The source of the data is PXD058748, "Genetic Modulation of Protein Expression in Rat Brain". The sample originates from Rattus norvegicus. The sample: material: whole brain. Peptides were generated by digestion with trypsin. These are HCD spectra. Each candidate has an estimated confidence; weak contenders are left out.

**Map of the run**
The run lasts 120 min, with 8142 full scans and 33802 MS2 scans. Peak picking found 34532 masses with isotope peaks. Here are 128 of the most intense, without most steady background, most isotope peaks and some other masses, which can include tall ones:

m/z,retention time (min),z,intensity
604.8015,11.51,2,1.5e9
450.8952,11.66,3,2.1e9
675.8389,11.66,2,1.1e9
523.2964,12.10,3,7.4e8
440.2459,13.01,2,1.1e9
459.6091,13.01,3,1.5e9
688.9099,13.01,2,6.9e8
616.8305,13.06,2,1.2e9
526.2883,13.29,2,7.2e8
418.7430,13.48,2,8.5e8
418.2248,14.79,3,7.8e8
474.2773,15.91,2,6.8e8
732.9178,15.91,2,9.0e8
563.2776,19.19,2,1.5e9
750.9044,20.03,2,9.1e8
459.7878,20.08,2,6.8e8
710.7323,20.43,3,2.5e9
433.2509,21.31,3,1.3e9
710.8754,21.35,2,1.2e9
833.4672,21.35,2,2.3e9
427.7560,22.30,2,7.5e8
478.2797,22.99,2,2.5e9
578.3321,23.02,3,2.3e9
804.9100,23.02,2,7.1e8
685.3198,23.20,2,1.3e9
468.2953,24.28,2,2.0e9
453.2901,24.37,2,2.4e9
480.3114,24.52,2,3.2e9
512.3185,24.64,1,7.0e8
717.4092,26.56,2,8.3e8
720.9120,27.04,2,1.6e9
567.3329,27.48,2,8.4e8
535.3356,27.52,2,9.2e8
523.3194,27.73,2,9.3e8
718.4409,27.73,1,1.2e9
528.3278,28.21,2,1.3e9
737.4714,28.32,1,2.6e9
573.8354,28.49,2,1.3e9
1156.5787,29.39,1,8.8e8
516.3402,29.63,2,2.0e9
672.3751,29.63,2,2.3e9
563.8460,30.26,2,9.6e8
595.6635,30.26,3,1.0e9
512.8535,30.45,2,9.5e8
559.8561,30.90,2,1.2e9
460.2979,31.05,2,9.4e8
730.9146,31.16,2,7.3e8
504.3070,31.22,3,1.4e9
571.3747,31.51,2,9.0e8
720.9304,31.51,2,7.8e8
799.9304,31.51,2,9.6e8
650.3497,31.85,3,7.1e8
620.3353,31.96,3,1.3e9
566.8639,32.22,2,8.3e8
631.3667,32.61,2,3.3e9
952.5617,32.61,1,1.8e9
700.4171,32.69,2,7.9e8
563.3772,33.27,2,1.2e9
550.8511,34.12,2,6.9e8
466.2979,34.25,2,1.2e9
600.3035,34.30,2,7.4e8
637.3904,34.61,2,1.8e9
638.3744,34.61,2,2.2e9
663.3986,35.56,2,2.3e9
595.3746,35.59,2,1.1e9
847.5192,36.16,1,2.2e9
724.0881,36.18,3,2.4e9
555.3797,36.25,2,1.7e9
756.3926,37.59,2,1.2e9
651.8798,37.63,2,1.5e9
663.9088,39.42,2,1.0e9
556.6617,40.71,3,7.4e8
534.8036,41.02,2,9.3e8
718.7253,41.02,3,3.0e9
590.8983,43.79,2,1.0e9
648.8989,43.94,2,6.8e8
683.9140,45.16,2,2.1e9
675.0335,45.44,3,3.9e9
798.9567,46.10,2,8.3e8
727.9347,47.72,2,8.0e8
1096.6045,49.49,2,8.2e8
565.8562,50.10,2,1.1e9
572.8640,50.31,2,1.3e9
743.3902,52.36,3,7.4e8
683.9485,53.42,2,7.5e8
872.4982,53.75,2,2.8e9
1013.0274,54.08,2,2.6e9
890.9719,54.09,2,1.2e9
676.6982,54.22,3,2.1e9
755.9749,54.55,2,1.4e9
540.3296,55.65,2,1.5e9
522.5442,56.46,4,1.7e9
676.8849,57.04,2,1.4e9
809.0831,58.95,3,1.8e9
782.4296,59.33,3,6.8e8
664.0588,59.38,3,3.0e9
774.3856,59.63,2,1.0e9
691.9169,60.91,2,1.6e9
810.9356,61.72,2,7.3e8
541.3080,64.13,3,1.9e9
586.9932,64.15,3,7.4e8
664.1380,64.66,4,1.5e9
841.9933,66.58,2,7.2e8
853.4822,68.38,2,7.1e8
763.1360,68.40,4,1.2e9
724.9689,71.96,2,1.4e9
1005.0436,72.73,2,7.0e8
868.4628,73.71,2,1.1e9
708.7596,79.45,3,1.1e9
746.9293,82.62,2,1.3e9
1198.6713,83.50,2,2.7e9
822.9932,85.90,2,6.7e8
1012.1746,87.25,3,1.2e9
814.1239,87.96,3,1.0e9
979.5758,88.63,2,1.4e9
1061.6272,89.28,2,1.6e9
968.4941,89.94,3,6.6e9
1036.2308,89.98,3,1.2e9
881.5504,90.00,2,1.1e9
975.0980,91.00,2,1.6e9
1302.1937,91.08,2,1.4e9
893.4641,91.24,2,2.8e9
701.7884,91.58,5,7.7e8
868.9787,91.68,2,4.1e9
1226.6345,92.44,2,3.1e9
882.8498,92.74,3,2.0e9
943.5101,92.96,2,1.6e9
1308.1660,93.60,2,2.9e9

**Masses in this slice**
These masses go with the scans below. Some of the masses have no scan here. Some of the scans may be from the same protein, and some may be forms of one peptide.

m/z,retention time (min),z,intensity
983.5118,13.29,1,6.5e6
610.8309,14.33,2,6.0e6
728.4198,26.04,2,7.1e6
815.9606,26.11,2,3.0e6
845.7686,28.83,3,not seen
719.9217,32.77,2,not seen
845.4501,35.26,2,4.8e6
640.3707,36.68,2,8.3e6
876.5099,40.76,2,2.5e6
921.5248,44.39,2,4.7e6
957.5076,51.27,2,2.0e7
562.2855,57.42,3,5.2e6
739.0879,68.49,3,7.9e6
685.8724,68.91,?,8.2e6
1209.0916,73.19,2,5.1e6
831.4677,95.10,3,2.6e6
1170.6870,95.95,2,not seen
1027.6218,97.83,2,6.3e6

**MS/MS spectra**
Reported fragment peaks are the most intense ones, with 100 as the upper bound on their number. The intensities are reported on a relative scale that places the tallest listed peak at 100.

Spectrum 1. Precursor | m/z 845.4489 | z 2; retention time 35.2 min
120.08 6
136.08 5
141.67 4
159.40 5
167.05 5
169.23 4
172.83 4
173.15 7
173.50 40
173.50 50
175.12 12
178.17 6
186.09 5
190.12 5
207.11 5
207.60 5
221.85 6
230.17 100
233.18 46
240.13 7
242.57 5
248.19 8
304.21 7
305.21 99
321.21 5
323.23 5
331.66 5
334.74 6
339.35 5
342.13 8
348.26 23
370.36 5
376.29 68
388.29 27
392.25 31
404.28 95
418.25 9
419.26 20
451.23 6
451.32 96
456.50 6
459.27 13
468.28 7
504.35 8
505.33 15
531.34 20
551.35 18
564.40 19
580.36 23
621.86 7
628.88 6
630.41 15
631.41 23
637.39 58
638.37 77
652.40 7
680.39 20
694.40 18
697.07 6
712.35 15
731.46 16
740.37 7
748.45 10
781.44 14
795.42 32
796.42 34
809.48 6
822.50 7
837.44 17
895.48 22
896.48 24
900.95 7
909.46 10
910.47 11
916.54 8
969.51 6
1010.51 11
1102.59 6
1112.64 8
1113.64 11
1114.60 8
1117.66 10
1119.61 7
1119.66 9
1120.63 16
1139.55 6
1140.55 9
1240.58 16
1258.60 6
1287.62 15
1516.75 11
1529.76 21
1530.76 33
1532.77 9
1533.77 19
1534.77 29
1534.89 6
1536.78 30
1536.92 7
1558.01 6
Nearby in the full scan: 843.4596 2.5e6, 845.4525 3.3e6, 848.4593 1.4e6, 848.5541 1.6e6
Top hit: [TMTpro]-VFEDNSNEK[TMTpro], 0.99
Protein: 17S U2 SnRNP complex component HTATSF1 (Htatsf1, A6KSQ2)
Peak annotations:
mz,ion
451.32,y(1)
580.36,y(2)
694.40,y(3)
781.44,y(4)
895.48,y(5)
1010.51,y(6)
1139.55,y(7)
404.28,b(1)
551.35,b(2)
680.39,b(3)
795.42,b(4)
909.46,b(5)
376.29,a(1)
652.40,a(3)
120.08,immonium F
305.21,cleaved tag
896.48,y(5) iso1
910.47,b(5) iso1

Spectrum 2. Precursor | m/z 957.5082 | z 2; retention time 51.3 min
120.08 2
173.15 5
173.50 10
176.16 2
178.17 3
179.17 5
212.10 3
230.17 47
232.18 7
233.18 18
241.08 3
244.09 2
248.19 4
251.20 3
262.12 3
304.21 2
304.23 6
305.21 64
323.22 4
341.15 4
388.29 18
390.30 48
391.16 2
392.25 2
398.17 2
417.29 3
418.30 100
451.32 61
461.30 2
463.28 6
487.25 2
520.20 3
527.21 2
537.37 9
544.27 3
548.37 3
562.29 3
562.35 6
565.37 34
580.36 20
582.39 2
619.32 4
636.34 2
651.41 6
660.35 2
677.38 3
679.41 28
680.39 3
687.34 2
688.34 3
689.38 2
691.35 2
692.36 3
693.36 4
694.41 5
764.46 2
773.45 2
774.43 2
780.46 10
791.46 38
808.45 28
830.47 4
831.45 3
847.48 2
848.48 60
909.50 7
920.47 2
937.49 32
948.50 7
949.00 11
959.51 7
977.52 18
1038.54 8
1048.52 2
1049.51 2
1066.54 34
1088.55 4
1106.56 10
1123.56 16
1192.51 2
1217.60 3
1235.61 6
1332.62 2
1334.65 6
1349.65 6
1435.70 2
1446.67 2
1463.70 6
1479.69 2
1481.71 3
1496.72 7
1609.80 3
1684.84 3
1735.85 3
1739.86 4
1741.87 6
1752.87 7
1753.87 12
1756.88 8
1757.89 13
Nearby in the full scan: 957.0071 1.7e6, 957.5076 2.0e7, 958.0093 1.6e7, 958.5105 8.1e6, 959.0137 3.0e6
Top hit: [TMTpro]-LFNEEEGPNEK[TMTpro], 0.99
Protein: 17S U2 SnRNP complex component HTATSF1 (Htatsf1, A6KSQ2)
Peak annotations:
mz,ion
451.32,y(1)
580.36,y(2)
694.41,y(3)
791.46,y(4)
848.48,y(5)
977.52,y(6)
1106.56,y(7)
1235.61,y(8)
1349.65,y(9)
1496.72,y(10)
418.30,b(1)
565.37,b(2)
679.41,b(3)
808.45,b(4)
937.49,b(5)
1066.54,b(6)
1123.56,b(7)
1334.65,b(9)
1463.70,b(10)
562.35,y(2)-H2O
677.38,y(3)-NH3
773.45,y(4)-H2O
774.43,y(4)-NH3
830.47,y(5)-H2O
831.45,y(5)-NH3
959.51,y(6)-H2O
1088.55,y(7)-H2O
1217.60,y(8)-H2O
1332.62,y(9)-NH3
1479.69,y(10)-NH3
920.47,b(5)-NH3
1048.52,b(6)-H2O
1049.51,b(6)-NH3
1446.67,b(10)-NH3
390.30,a(1)
537.37,a(2)
651.41,a(3)
780.46,a(4)
909.50,a(5)
1038.54,a(6)
1435.70,a(10)
948.50,p-H2O^2
949.00,p-NH3^2
212.10,int(PN)
244.09,int(NE)
262.12,int(FN)
341.15,int(PNE)
391.16,int(FNE)
398.17,int(EGPN)
520.20,int(FNEE)
120.08,immonium F
305.21,cleaved tag

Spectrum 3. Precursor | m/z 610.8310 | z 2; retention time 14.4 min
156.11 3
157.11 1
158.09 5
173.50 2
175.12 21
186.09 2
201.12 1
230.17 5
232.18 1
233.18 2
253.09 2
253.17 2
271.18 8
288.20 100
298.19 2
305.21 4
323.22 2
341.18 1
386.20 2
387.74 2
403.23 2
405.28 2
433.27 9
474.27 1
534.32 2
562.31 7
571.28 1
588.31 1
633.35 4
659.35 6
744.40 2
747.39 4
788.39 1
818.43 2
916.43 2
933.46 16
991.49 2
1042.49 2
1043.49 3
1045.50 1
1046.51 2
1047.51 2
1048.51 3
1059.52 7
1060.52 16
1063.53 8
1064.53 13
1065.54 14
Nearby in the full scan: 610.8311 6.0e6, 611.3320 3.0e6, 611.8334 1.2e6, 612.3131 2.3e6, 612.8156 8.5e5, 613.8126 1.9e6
Top hit: [TMTpro]-QEANADLR, 0.99
Protein: Nectin cell adhesion molecule 2 (Nectin2, Q5FVC5)
Peak annotations:
mz,ion
175.12,y(1)
288.20,y(2)
403.23,y(3)
474.27,y(4)
588.31,y(5)
659.35,y(6)
788.39,y(7)
433.27,b(1)
562.31,b(2)
633.35,b(3)
747.39,b(4)
818.43,b(5)
933.46,b(6)
157.11,y(1)-H2O
158.09,y(1)-NH3
271.18,y(2)-NH3
386.20,y(3)-NH3
571.28,y(5)-NH3
916.43,b(6)-NH3
405.28,a(1)
534.32,a(2)
186.09,int(AN)
305.21,cleaved tag

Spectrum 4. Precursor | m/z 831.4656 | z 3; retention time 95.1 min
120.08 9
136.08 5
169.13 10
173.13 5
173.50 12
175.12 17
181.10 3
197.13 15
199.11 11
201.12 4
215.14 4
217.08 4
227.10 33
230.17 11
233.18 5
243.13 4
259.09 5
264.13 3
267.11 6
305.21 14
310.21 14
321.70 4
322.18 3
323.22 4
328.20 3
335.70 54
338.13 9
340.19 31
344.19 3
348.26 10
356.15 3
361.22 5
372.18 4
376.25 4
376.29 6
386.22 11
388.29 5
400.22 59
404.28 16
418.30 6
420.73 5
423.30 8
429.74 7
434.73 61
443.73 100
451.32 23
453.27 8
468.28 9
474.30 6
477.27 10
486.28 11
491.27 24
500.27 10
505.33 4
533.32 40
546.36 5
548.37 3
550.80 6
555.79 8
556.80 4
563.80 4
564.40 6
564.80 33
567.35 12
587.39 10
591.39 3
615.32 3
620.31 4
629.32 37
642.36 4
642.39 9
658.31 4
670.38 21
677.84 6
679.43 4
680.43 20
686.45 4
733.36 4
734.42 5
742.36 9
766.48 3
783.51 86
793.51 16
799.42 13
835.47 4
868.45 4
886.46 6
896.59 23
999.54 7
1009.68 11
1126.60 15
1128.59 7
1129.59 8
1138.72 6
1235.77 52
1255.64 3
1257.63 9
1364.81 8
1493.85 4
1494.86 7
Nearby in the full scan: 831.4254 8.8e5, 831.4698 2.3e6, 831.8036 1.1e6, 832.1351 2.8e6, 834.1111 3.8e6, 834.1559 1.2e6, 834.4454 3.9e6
Top hit: [TMTpro]-VEHESLEEPELLPVILSVR, 0.99
Protein: Nectin cell adhesion molecule 2 (Nectin2, Q5FVC5)
Peak annotations:
mz,ion
175.12,y(1)
361.22,y(3)
474.30,y(4)
587.39,y(5)
686.45,y(6)
783.51,y(7)
896.59,y(8)
1009.68,y(9)
1138.72,y(10)
1235.77,y(11)
1364.81,y(12)
1493.85,y(13)
404.28,b(1)
533.32,b(2)
670.38,b(3)
335.70,b(3)^2
799.42,b(4)
400.22,b(4)^2
886.46,b(5)
443.73,b(5)^2
999.54,b(6)
500.27,b(6)^2
1128.59,b(7)
564.80,b(7)^2
1257.63,b(8)
629.32,b(8)^2
677.84,b(9)^2
742.36,b(10)^2
344.19,y(3)-NH3
766.48,y(7)-NH3
868.45,b(5)-H2O
434.73,b(5)-H2O^2
491.27,b(6)-H2O^2
555.79,b(7)-H2O^2
620.31,b(8)-H2O^2
733.36,b(10)-H2O^2
376.29,a(1)
505.33,a(2)
642.39,a(3)
169.13,int(PV-CO)
173.13,int(SL-CO)
197.13,int(PV)
199.11,int(EP-CO)
201.12,int(SL)
215.14,int(LE-CO)
217.08,int(ES)
227.10,int(EP)
243.13,int(LE)
259.09,int(EE)
267.11,int(EH)
310.21,int(LPV)
322.18,int(PEL-H2O)
338.13,int(EEP-H2O)
340.19,int(PEL)
356.15,int(EEP)
372.18,int(LEE)
423.30,int(LLPV)
453.27,int(PELL)
305.21,cleaved tag
1129.59,b(7) iso1
1494.86,y(13) iso1

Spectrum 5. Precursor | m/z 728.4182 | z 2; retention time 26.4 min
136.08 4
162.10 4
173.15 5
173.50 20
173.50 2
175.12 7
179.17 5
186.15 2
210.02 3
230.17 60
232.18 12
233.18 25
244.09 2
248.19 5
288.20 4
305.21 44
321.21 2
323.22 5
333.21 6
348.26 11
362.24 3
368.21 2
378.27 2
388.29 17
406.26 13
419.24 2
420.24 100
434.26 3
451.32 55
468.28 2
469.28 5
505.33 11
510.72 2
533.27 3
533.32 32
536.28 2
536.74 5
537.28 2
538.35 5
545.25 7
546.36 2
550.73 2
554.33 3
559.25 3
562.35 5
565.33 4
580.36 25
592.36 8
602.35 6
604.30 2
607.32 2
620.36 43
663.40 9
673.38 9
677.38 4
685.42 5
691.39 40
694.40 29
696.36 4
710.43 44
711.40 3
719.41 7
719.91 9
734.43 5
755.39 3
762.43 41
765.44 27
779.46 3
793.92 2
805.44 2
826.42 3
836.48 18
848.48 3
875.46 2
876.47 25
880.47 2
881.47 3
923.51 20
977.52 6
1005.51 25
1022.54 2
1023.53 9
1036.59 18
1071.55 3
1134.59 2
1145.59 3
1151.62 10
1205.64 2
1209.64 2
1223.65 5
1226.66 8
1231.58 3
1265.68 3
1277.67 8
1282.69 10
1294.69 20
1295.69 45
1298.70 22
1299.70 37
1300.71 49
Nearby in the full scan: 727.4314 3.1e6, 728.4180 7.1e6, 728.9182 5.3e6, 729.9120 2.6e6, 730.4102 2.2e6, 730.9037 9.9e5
Top hit: [TMTpro]-DLSAANEK[TMTpro], 0.99
Protein: Leucine rich repeat containing 45 (Lrrc45, A0A0G2K878)
Peak annotations:
mz,ion
451.32,y(1)
580.36,y(2)
694.40,y(3)
765.44,y(4)
836.48,y(5)
923.51,y(6)
1036.59,y(7)
420.24,b(1)
533.32,b(2)
620.36,b(3)
691.39,b(4)
762.43,b(5)
876.47,b(6)
1005.51,b(7)
562.35,y(2)-H2O
677.38,y(3)-NH3
602.35,b(3)-H2O
673.38,b(4)-H2O
505.33,a(2)
592.36,a(3)
663.40,a(4)
734.43,a(5)
848.48,a(6)
977.52,a(7)
719.41,p-H2O^2
719.91,p-NH3^2
244.09,int(NE)
305.21,cleaved tag

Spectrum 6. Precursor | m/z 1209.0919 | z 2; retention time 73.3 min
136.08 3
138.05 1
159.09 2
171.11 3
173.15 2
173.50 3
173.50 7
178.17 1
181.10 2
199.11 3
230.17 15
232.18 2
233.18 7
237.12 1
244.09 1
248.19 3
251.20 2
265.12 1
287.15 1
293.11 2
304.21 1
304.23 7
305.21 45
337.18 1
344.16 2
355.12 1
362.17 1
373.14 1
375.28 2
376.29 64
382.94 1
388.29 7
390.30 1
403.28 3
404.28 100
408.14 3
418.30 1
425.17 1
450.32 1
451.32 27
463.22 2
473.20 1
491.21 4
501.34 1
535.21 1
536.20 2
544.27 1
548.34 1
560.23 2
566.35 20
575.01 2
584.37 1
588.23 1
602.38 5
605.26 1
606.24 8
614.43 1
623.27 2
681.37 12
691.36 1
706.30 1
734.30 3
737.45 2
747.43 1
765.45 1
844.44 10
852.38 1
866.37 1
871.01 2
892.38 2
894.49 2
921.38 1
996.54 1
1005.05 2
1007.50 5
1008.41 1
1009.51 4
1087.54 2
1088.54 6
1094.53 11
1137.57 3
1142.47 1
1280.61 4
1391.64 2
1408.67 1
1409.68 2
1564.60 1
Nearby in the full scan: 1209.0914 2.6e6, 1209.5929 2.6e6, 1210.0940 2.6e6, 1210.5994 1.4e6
Top hit: [TMTpro]-VPTYEDQWSYYDDK[TMTpro], 0.99
Protein: Tight junction protein ZO-1 (Tjp1, A0A0G2K2P5)
Peak annotations:
mz,ion
451.32,y(1)
566.35,y(2)
681.37,y(3)
844.44,y(4)
1007.50,y(5)
1094.53,y(6)
1280.61,y(7)
1408.67,y(8)
404.28,b(1)
501.34,b(2)
602.38,b(3)
765.45,b(4)
894.49,b(5)
1009.51,b(6)
1137.57,b(7)
548.34,y(2)-H2O
1391.64,y(8)-NH3
584.37,b(3)-H2O
747.43,b(4)-H2O
376.29,a(1)
737.45,a(4)
171.11,int(PT-CO)
181.10,int(PT-H2O)
199.11,int(PT)
237.12,int(TY-CO)
244.09,int(DQ)
265.12,int(TY)
293.11,int(YE)
344.16,int(PTY-H2O)
355.12,int(EDQ-H2O)
362.17,int(PTY)
373.14,int(EDQ)
408.14,int(YED)
491.21,int(PTYE)
536.20,int(YEDQ)
606.24,int(PTYED)
734.30,int(PTYEDQ)
136.08,immonium Y
159.09,immonium W
305.21,cleaved tag

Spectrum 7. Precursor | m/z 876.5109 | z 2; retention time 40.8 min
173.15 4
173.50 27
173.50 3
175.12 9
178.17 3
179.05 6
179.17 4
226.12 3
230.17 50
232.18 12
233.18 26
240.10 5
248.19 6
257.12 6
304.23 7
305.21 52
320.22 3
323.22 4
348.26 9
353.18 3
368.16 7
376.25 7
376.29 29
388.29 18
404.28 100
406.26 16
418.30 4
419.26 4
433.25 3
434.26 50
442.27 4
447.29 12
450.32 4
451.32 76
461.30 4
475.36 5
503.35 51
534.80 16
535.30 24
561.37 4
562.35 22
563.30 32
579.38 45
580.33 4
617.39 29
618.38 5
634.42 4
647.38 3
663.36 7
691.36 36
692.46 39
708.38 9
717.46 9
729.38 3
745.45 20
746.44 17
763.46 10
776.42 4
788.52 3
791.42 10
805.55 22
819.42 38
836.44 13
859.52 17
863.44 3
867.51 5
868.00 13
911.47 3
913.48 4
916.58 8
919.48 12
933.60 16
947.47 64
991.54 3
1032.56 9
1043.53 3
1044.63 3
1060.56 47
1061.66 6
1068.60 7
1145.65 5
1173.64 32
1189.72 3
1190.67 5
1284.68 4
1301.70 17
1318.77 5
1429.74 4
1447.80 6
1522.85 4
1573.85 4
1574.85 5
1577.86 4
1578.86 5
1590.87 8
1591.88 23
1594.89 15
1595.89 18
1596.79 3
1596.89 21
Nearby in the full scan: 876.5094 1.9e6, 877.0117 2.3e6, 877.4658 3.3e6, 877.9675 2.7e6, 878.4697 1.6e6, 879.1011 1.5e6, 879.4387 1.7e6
Top hit: [TMTpro]-EEQQQLLQK[TMTpro], 0.99
Protein: General transcription and DNA repair factor IIH helicase/translocase subunit XPB (Ercc3, Q4G005)
Peak annotations:
mz,ion
451.32,y(1)
579.38,y(2)
692.46,y(3)
805.55,y(4)
933.60,y(5)
1061.66,y(6)
1189.72,y(7)
1318.77,y(8)
434.26,b(1)
563.30,b(2)
691.36,b(3)
819.42,b(4)
947.47,b(5)
1060.56,b(6)
1173.64,b(7)
1301.70,b(8)
561.37,y(2)-H2O
562.35,y(2)-NH3
788.52,y(4)-NH3
916.58,y(5)-NH3
1044.63,y(6)-NH3
1043.53,b(6)-NH3
1284.68,b(8)-NH3
406.26,a(1)
535.30,a(2)
663.36,a(3)
791.42,a(4)
919.48,a(5)
1032.56,a(6)
1145.65,a(7)
867.51,p-H2O^2
868.00,p-NH3^2
257.12,int(QQ)
305.21,cleaved tag

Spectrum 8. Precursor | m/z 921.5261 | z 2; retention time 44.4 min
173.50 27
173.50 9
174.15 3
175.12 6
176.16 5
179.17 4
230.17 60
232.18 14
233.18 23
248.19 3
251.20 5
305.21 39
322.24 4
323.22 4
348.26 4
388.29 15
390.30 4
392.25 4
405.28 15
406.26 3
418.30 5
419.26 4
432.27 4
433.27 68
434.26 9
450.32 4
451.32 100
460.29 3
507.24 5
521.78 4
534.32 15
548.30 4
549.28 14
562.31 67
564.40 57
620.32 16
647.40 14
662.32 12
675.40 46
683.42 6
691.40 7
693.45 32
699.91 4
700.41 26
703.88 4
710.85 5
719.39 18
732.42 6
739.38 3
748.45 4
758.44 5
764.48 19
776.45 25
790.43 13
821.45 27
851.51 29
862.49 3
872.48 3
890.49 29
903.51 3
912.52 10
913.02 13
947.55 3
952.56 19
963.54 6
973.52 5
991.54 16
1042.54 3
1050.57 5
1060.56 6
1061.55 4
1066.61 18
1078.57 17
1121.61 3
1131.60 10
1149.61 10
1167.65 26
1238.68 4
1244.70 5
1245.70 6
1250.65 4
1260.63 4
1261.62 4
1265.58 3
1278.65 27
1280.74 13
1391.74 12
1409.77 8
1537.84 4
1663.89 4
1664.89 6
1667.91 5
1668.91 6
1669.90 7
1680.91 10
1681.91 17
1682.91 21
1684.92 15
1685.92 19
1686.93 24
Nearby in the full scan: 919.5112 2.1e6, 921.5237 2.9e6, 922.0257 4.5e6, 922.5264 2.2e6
Top hit: [TMTpro]-QELTNTSAELK[TMTpro], 0.99
Protein: Leucine rich repeat containing 45 (Lrrc45, A0A0G2K878)
Peak annotations:
mz,ion
451.32,y(1)
564.40,y(2)
693.45,y(3)
764.48,y(4)
851.51,y(5)
952.56,y(6)
1066.61,y(7)
1167.65,y(8)
1280.74,y(9)
1409.77,y(10)
433.27,b(1)
562.31,b(2)
675.40,b(3)
776.45,b(4)
890.49,b(5)
991.54,b(6)
1078.57,b(7)
1149.61,b(8)
1278.65,b(9)
1391.74,b(10)
758.44,b(4)-H2O
872.48,b(5)-H2O
973.52,b(6)-H2O
1060.56,b(7)-H2O
1061.55,b(7)-NH3
1131.60,b(8)-H2O
1260.63,b(9)-H2O
1261.62,b(9)-NH3
405.28,a(1)
534.32,a(2)
647.40,a(3)
748.45,a(4)
862.49,a(5)
963.54,a(6)
1050.57,a(7)
1121.61,a(8)
1250.65,a(9)
912.52,p-H2O^2
913.02,p-NH3^2
305.21,cleaved tag

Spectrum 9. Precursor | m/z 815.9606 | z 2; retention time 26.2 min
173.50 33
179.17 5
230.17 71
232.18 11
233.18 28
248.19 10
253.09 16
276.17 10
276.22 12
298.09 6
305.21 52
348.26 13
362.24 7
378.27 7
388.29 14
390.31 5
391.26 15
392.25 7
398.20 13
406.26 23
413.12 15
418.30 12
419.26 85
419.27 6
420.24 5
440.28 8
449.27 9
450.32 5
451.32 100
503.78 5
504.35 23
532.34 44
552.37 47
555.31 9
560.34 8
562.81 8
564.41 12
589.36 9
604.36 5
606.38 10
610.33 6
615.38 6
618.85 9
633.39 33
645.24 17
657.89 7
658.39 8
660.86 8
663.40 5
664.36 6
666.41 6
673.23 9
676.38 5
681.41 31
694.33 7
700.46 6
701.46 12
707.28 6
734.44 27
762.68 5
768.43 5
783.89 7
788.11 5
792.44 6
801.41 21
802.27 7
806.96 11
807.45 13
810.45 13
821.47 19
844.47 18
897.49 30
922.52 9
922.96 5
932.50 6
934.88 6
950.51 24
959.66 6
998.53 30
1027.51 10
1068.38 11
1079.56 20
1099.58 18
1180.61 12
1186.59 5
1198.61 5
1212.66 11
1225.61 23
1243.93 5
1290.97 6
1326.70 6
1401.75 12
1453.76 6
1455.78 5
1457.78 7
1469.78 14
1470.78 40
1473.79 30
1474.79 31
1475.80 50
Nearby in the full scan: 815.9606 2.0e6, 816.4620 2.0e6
Top hit: [TMTpro]-NLTTSEETK[TMTpro], 0.99
Protein: Homeobox protein cut-like 1 (Cux1, P53565)
Peak annotations:
mz,ion
451.32,y(1)
552.37,y(2)
681.41,y(3)
810.45,y(4)
897.49,y(5)
998.53,y(6)
1099.58,y(7)
1212.66,y(8)
419.26,b(1)
532.34,b(2)
633.39,b(3)
734.44,b(4)
821.47,b(5)
950.51,b(6)
1079.56,b(7)
1180.61,b(8)
663.40,y(3)-H2O
792.44,y(4)-H2O
615.38,b(3)-H2O
932.50,b(6)-H2O
391.26,a(1)
504.35,a(2)
922.52,a(6)
806.96,p-H2O^2
807.45,p-NH3^2
305.21,cleaved tag

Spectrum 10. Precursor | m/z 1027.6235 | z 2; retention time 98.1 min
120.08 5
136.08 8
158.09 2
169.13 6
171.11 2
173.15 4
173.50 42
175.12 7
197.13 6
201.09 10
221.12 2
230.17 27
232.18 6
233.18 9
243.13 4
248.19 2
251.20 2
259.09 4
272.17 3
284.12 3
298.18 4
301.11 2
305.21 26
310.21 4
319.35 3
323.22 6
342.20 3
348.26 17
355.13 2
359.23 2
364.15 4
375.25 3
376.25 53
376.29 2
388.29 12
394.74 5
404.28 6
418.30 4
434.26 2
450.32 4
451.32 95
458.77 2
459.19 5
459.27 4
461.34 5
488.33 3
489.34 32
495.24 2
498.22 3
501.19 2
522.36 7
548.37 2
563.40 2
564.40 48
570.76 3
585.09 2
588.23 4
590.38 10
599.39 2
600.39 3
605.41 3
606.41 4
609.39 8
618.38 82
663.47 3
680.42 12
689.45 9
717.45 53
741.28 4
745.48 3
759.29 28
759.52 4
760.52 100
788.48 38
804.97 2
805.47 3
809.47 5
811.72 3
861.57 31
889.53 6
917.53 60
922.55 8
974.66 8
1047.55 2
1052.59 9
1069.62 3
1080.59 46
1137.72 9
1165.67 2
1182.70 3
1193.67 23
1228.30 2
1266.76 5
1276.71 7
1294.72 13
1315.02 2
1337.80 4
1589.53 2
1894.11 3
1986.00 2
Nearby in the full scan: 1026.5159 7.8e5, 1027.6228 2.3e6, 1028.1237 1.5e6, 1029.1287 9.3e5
Top hit: [TMTpro]-ALEVAEYLTPVLK[TMTpro], 0.99
Protein: Ubiquitin-like-conjugating enzyme ATG3 (Atg3, Q6AZ50)
Peak annotations:
mz,ion
451.32,y(1)
564.40,y(2)
663.47,y(3)
760.52,y(4)
861.57,y(5)
974.66,y(6)
1137.72,y(7)
1266.76,y(8)
1337.80,y(9)
376.25,b(1)
489.34,b(2)
618.38,b(3)
717.45,b(4)
788.48,b(5)
917.53,b(6)
1080.59,b(7)
1193.67,b(8)
1294.72,b(9)
1276.71,b(9)-H2O
348.26,a(1)
461.34,a(2)
590.38,a(3)
689.45,a(4)
889.53,a(6)
1052.59,a(7)
1165.67,a(8)
169.13,int(PV-CO)
171.11,int(VA)
197.13,int(PV)
201.09,int(AE)
243.13,int(LE)
298.18,int(TPV)
310.21,int(PVL)
342.20,int(LEV)
364.15,int(AEY)
136.08,immonium Y
305.21,cleaved tag

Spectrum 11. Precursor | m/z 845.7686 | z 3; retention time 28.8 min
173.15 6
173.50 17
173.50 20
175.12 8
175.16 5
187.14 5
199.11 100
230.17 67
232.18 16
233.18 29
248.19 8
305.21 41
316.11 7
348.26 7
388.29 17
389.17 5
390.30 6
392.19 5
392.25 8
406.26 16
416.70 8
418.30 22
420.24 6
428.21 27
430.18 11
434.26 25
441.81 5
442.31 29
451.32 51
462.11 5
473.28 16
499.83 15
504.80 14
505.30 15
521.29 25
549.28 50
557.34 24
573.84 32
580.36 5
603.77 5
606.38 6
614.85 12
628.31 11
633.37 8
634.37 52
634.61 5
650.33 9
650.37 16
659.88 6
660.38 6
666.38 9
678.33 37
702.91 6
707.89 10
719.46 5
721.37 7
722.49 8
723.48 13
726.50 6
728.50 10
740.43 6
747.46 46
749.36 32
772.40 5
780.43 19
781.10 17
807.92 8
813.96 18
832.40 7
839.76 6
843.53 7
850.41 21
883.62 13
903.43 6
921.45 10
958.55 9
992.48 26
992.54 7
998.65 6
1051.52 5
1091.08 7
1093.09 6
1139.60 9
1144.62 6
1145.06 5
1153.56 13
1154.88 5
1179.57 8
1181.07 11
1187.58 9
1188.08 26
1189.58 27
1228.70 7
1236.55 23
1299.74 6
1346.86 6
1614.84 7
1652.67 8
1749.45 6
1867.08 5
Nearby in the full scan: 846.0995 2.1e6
Top hit: [TMTpro]-EDEATAAEDADDDK[TMTpro]K[TMTpro], 0.99
Protein: Beta-catenin-like protein 1 (Ctnnbl1, Q4V8K2)
Peak annotations:
mz,ion
451.32,y(1)
883.62,y(2)
442.31,y(2)^2
998.65,y(3)
499.83,y(3)^2
557.34,y(4)^2
1228.70,y(5)
614.85,y(5)^2
1299.74,y(6)
650.37,y(6)^2
707.89,y(7)^2
772.40,y(8)^2
1614.84,y(9)
807.92,y(9)^2
1051.52,y(14)^2
434.26,b(1)
549.28,b(2)
678.33,b(3)
749.36,b(4)
850.41,b(5)
921.45,b(6)
992.48,b(7)
1236.55,b(9)
1652.67,b(13)
832.40,b(5)-H2O
903.43,b(6)-H2O
406.26,a(1)
521.29,a(2)
650.33,a(3)
721.37,a(4)
839.76,p-H2O^3
316.11,int(DEA)
305.21,cleaved tag

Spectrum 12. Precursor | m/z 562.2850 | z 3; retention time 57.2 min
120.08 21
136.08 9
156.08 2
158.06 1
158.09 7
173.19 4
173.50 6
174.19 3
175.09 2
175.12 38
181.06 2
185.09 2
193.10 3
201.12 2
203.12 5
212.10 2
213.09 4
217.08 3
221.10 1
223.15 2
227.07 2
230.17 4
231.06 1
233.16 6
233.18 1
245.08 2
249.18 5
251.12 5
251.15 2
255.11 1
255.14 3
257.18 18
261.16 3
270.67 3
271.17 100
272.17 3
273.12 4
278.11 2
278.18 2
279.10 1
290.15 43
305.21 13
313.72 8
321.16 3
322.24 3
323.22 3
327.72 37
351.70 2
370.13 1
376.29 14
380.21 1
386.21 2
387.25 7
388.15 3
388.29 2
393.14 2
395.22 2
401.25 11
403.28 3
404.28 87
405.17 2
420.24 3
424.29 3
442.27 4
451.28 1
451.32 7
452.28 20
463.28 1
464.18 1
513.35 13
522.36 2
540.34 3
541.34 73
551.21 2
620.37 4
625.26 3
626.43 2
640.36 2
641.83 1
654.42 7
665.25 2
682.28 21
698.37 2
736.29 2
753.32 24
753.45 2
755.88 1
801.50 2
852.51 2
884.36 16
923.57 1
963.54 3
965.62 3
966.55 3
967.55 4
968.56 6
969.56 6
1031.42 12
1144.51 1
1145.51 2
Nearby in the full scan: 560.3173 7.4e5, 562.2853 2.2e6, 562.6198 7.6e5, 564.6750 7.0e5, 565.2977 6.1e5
Top hit: [TMTpro]-VHLFMAGGYDDR, 0.99
Protein: Alpha-1,3/1,6-mannosyltransferase ALG2 (Alg2, A6KJG8)
Peak annotations:
mz,ion
175.12,y(1)
290.15,y(2)
405.17,y(3)
625.26,y(5)
682.28,y(6)
753.32,y(7)
884.36,y(8)
1031.42,y(9)
1144.51,y(10)
404.28,b(1)
541.34,b(2)
271.17,b(2)^2
654.42,b(3)
327.72,b(3)^2
801.50,b(4)
401.25,b(4)^2
158.09,y(1)-NH3
273.12,y(2)-NH3
388.15,y(3)-NH3
551.21,y(4)-NH3
665.25,y(6)-NH3
736.29,y(7)-NH3
376.29,a(1)
513.35,a(2)
626.43,a(3)
223.15,int(HL-CO)
231.06,int(DD)
233.16,int(LF-CO)
251.15,int(HL)
261.16,int(LF)
278.11,int(GGY)
279.10,int(YD)
393.14,int(GGYD)
120.08,immonium F
136.08,immonium Y
305.21,cleaved tag
1145.51,y(10) iso1

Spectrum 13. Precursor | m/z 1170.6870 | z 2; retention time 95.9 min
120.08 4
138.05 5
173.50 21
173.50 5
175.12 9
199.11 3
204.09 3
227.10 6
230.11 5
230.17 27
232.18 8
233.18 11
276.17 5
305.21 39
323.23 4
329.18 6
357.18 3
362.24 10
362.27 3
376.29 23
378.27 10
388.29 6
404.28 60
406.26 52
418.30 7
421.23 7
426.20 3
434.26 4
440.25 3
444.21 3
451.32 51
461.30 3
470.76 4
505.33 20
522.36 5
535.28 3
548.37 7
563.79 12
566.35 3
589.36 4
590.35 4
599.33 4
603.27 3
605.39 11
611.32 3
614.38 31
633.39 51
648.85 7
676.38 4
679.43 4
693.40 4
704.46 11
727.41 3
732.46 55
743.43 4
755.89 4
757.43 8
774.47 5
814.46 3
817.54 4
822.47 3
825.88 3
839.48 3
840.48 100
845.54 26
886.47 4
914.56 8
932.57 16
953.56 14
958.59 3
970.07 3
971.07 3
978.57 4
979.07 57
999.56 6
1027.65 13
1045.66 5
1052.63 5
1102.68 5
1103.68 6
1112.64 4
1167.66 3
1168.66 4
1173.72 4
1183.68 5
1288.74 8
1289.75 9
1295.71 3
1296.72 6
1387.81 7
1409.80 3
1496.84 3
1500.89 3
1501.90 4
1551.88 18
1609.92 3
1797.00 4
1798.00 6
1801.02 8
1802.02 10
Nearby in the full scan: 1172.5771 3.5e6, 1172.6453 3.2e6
Top hit: [TMTpro]-VTQVLSLGADVLPEYK[TMTpro], 0.99
Protein: Voltage-gated inwardly rectifying potassium channel KCNH2 (Kcnh2, O08962) (or a close relative)
Peak annotations:
mz,ion
451.32,y(1)
614.38,y(2)
743.43,y(3)
840.48,y(4)
953.56,y(5)
1052.63,y(6)
1167.66,y(7)
1295.71,y(9)
404.28,b(1)
505.33,b(2)
633.39,b(3)
732.46,b(4)
845.54,b(5)
932.57,b(6)
1045.66,b(7)
1102.68,b(8)
1173.72,b(9)
1288.74,b(10)
1387.81,b(11)
1500.89,b(12)
822.47,y(4)-H2O
914.56,b(6)-H2O
1027.65,b(7)-H2O
376.29,a(1)
605.39,a(3)
704.46,a(4)
817.54,a(5)
199.11,int(PE-CO)
227.10,int(PE)
230.11,int(TQ)
329.18,int(TQV)
357.18,int(LGAD)
305.21,cleaved tag
1103.68,b(8) iso1
1168.66,y(7) iso1
1289.75,b(10) iso1
1501.90,b(12) iso1

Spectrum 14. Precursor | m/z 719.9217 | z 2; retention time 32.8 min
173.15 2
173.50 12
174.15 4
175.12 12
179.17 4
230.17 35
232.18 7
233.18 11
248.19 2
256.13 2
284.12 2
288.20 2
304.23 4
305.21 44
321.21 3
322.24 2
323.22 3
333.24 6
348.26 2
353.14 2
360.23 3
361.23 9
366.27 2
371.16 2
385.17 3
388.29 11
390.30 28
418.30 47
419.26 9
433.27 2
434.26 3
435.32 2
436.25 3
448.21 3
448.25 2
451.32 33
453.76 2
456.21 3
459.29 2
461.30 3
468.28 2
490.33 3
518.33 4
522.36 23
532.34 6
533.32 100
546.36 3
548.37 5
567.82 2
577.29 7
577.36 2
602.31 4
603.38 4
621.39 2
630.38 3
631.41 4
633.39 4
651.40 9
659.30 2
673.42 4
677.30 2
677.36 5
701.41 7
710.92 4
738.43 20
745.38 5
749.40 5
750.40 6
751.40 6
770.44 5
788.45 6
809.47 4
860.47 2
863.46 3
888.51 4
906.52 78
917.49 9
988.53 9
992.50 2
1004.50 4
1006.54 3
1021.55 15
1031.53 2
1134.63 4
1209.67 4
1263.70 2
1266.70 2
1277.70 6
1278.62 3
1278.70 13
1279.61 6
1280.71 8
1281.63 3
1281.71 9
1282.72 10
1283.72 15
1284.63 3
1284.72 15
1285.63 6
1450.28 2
Top hit: [TMTpro]-IDPASEAK[TMTpro], 0.99
Protein: Forkhead box protein K1 (Foxk1, D3ZU55)
Peak annotations:
mz,ion
451.32,y(1)
522.36,y(2)
651.40,y(3)
738.43,y(4)
809.47,y(5)
906.52,y(6)
453.76,y(6)^2
1021.55,y(7)
418.30,b(1)
533.32,b(2)
630.38,b(3)
701.41,b(4)
788.45,b(5)
917.49,b(6)
988.53,b(7)
633.39,y(3)-H2O
888.51,y(6)-H2O
770.44,b(5)-H2O
390.30,a(1)
673.42,a(4)
710.92,p-H2O^2
256.13,int(PAS)
284.12,int(DPA)
371.16,int(DPAS)
385.17,int(PASE)
456.21,int(PASEA)
305.21,cleaved tag

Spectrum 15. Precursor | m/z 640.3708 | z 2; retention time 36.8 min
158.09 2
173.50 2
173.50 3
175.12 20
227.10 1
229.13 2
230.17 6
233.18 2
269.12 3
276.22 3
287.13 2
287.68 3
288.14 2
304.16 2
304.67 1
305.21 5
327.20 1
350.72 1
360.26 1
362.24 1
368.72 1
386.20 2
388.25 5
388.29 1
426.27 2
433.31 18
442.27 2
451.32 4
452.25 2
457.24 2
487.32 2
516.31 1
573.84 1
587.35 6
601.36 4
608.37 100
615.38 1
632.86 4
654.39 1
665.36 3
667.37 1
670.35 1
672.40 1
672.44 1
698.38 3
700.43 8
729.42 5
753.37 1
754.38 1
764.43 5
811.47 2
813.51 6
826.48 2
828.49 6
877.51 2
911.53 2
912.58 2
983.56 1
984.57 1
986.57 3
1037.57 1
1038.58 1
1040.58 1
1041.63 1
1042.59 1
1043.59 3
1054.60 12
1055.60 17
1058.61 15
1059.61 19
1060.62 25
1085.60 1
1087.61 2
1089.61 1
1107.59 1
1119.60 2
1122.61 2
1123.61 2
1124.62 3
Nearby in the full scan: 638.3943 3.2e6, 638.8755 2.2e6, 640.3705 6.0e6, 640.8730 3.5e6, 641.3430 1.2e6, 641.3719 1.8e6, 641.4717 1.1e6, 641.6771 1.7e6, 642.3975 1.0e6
Top hit: [TMTpro]-M[Oxidation]VGGVLVER, 0.99
Protein: Prefoldin subunit 2 (Pfdn2, B0BN18)
Peak annotations:
mz,ion
175.12,y(1)
304.16,y(2)
516.31,y(4)
615.38,y(5)
672.40,y(6)
729.42,y(7)
828.49,y(8)
452.25,b(1)
665.36,b(4)
764.43,b(5)
877.51,b(6)
158.09,y(1)-NH3
287.13,y(2)-NH3
386.20,y(3)-NH3
654.39,y(6)-H2O
811.47,y(8)-NH3
487.32,b(2)-CH4SO
601.36,b(4)-CH4SO
700.43,b(5)-CH4SO
813.51,b(6)-CH4SO
912.58,b(7)-CH4SO
1041.63,b(8)-CH4SO
1087.61,b(8)-H2O
608.37,p-CH4SO^2
305.21,cleaved tag

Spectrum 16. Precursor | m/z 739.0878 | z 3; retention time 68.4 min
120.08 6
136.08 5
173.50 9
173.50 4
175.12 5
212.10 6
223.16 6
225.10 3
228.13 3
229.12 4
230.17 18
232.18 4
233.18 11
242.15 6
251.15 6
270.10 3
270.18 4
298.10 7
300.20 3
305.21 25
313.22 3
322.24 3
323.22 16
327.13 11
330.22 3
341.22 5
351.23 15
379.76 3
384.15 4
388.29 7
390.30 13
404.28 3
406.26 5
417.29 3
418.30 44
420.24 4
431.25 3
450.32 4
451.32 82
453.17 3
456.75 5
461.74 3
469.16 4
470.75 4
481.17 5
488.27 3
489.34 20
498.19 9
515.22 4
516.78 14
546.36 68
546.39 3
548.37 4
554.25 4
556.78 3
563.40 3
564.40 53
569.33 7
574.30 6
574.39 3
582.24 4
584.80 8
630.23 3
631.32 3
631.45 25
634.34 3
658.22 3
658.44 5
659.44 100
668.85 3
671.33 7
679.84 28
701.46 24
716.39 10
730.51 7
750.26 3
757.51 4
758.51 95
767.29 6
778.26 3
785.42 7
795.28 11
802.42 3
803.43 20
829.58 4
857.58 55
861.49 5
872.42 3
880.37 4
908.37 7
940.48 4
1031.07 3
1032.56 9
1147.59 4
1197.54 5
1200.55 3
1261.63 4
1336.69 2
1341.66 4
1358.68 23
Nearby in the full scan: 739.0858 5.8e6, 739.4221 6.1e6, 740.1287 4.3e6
Top hit: [TMTpro]-LAGIVVPNDGNC[Carbamidomethyl]HLK[TMTpro], 0.99
Protein: Integrin beta (Itgb8, A0ABK0L719)
Peak annotations:
mz,ion
451.32,y(1)
564.40,y(2)
701.46,y(3)
351.23,y(3)^2
861.49,y(4)
431.25,y(4)^2
488.27,y(5)^2
1032.56,y(6)
516.78,y(6)^2
1147.59,y(7)
574.30,y(7)^2
1261.63,y(8)
631.32,y(8)^2
1358.68,y(9)
679.84,y(9)^2
418.30,b(1)
489.34,b(2)
546.36,b(3)
659.44,b(4)
758.51,b(5)
857.58,b(6)
546.39,y(2)-H2O
1341.66,y(9)-NH3
671.33,y(9)-NH3^2
390.30,a(1)
631.45,a(4)
730.51,a(5)
829.58,a(6)
212.10,int(PN)
223.16,int(HL-CO)
242.15,int(AGI)
251.15,int(HL)
270.10,int(C[Carbamidomethyl]H-CO)
270.18,int(GIV)
298.10,int(C[Carbamidomethyl]H)
327.13,int(PND)
341.22,int(AGIV)
384.15,int(PNDG)
469.16,int(GNC[Carbamidomethyl]H)
498.19,int(PNDGN)
658.22,int(PNDGNC[Carbamidomethyl])
305.21,cleaved tag

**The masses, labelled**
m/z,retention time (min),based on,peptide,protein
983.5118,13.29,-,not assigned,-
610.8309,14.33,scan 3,[TMTpro]-QEANADLR,Nectin2
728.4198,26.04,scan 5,[TMTpro]-DLSAANEK[TMTpro],Lrrc45
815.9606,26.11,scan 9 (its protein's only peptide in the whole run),[TMTpro]-NLTTSEETK[TMTpro],Cux1 (rests on one peptide)
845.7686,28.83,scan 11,[TMTpro]-EDEATAAEDADDDK[TMTpro]K[TMTpro],Ctnnbl1
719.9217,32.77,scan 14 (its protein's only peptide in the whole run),[TMTpro]-IDPASEAK[TMTpro],Foxk1 (rests on one peptide)
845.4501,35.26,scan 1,[TMTpro]-VFEDNSNEK[TMTpro],Htatsf1
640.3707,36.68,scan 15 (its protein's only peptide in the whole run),[TMTpro]-M[Oxidation]VGGVLVER,Pfdn2 (rests on one peptide)
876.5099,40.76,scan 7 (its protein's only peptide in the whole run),[TMTpro]-EEQQQLLQK[TMTpro],Ercc3 (rests on one peptide)
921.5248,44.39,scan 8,[TMTpro]-QELTNTSAELK[TMTpro],Lrrc45
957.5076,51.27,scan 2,[TMTpro]-LFNEEEGPNEK[TMTpro],Htatsf1
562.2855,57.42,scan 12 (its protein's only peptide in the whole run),[TMTpro]-VHLFMAGGYDDR,Alg2 (rests on one peptide)
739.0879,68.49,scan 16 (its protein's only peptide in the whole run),[TMTpro]-LAGIVVPNDGNC[Carbamidomethyl]HLK[TMTpro],Itgb8 (rests on one peptide)
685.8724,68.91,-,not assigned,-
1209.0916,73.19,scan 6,[TMTpro]-VPTYEDQWSYYDDK[TMTpro],Tjp1
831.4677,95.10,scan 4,[TMTpro]-VEHESLEEPELLPVILSVR,Nectin2
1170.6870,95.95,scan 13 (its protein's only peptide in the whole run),[TMTpro]-VTQVLSLGADVLPEYK[TMTpro],Kcnh2 (or a close relative) (rests on one peptide)
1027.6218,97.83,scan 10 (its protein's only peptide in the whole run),[TMTpro]-ALEVAEYLTPVLK[TMTpro],Atg3 (rests on one peptide)

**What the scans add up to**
- Scans 1 and 2: 2 peptides of 17S U2 SnRNP complex component HTATSF1 (Htatsf1, A6KSQ2). These scans cover residues 719-738 of its 776 residues.
- Scans 3 and 4: 2 peptides of Nectin cell adhesion molecule 2 (Nectin2, Q5FVC5). These scans cover residues 105-112 and 231-249 of its 530 residues.
- Scans 5 and 8: 2 peptides of Leucine rich repeat containing 45 (Lrrc45, A0A0G2K878). These scans cover residues 426-433 and 460-470 of its 735 residues.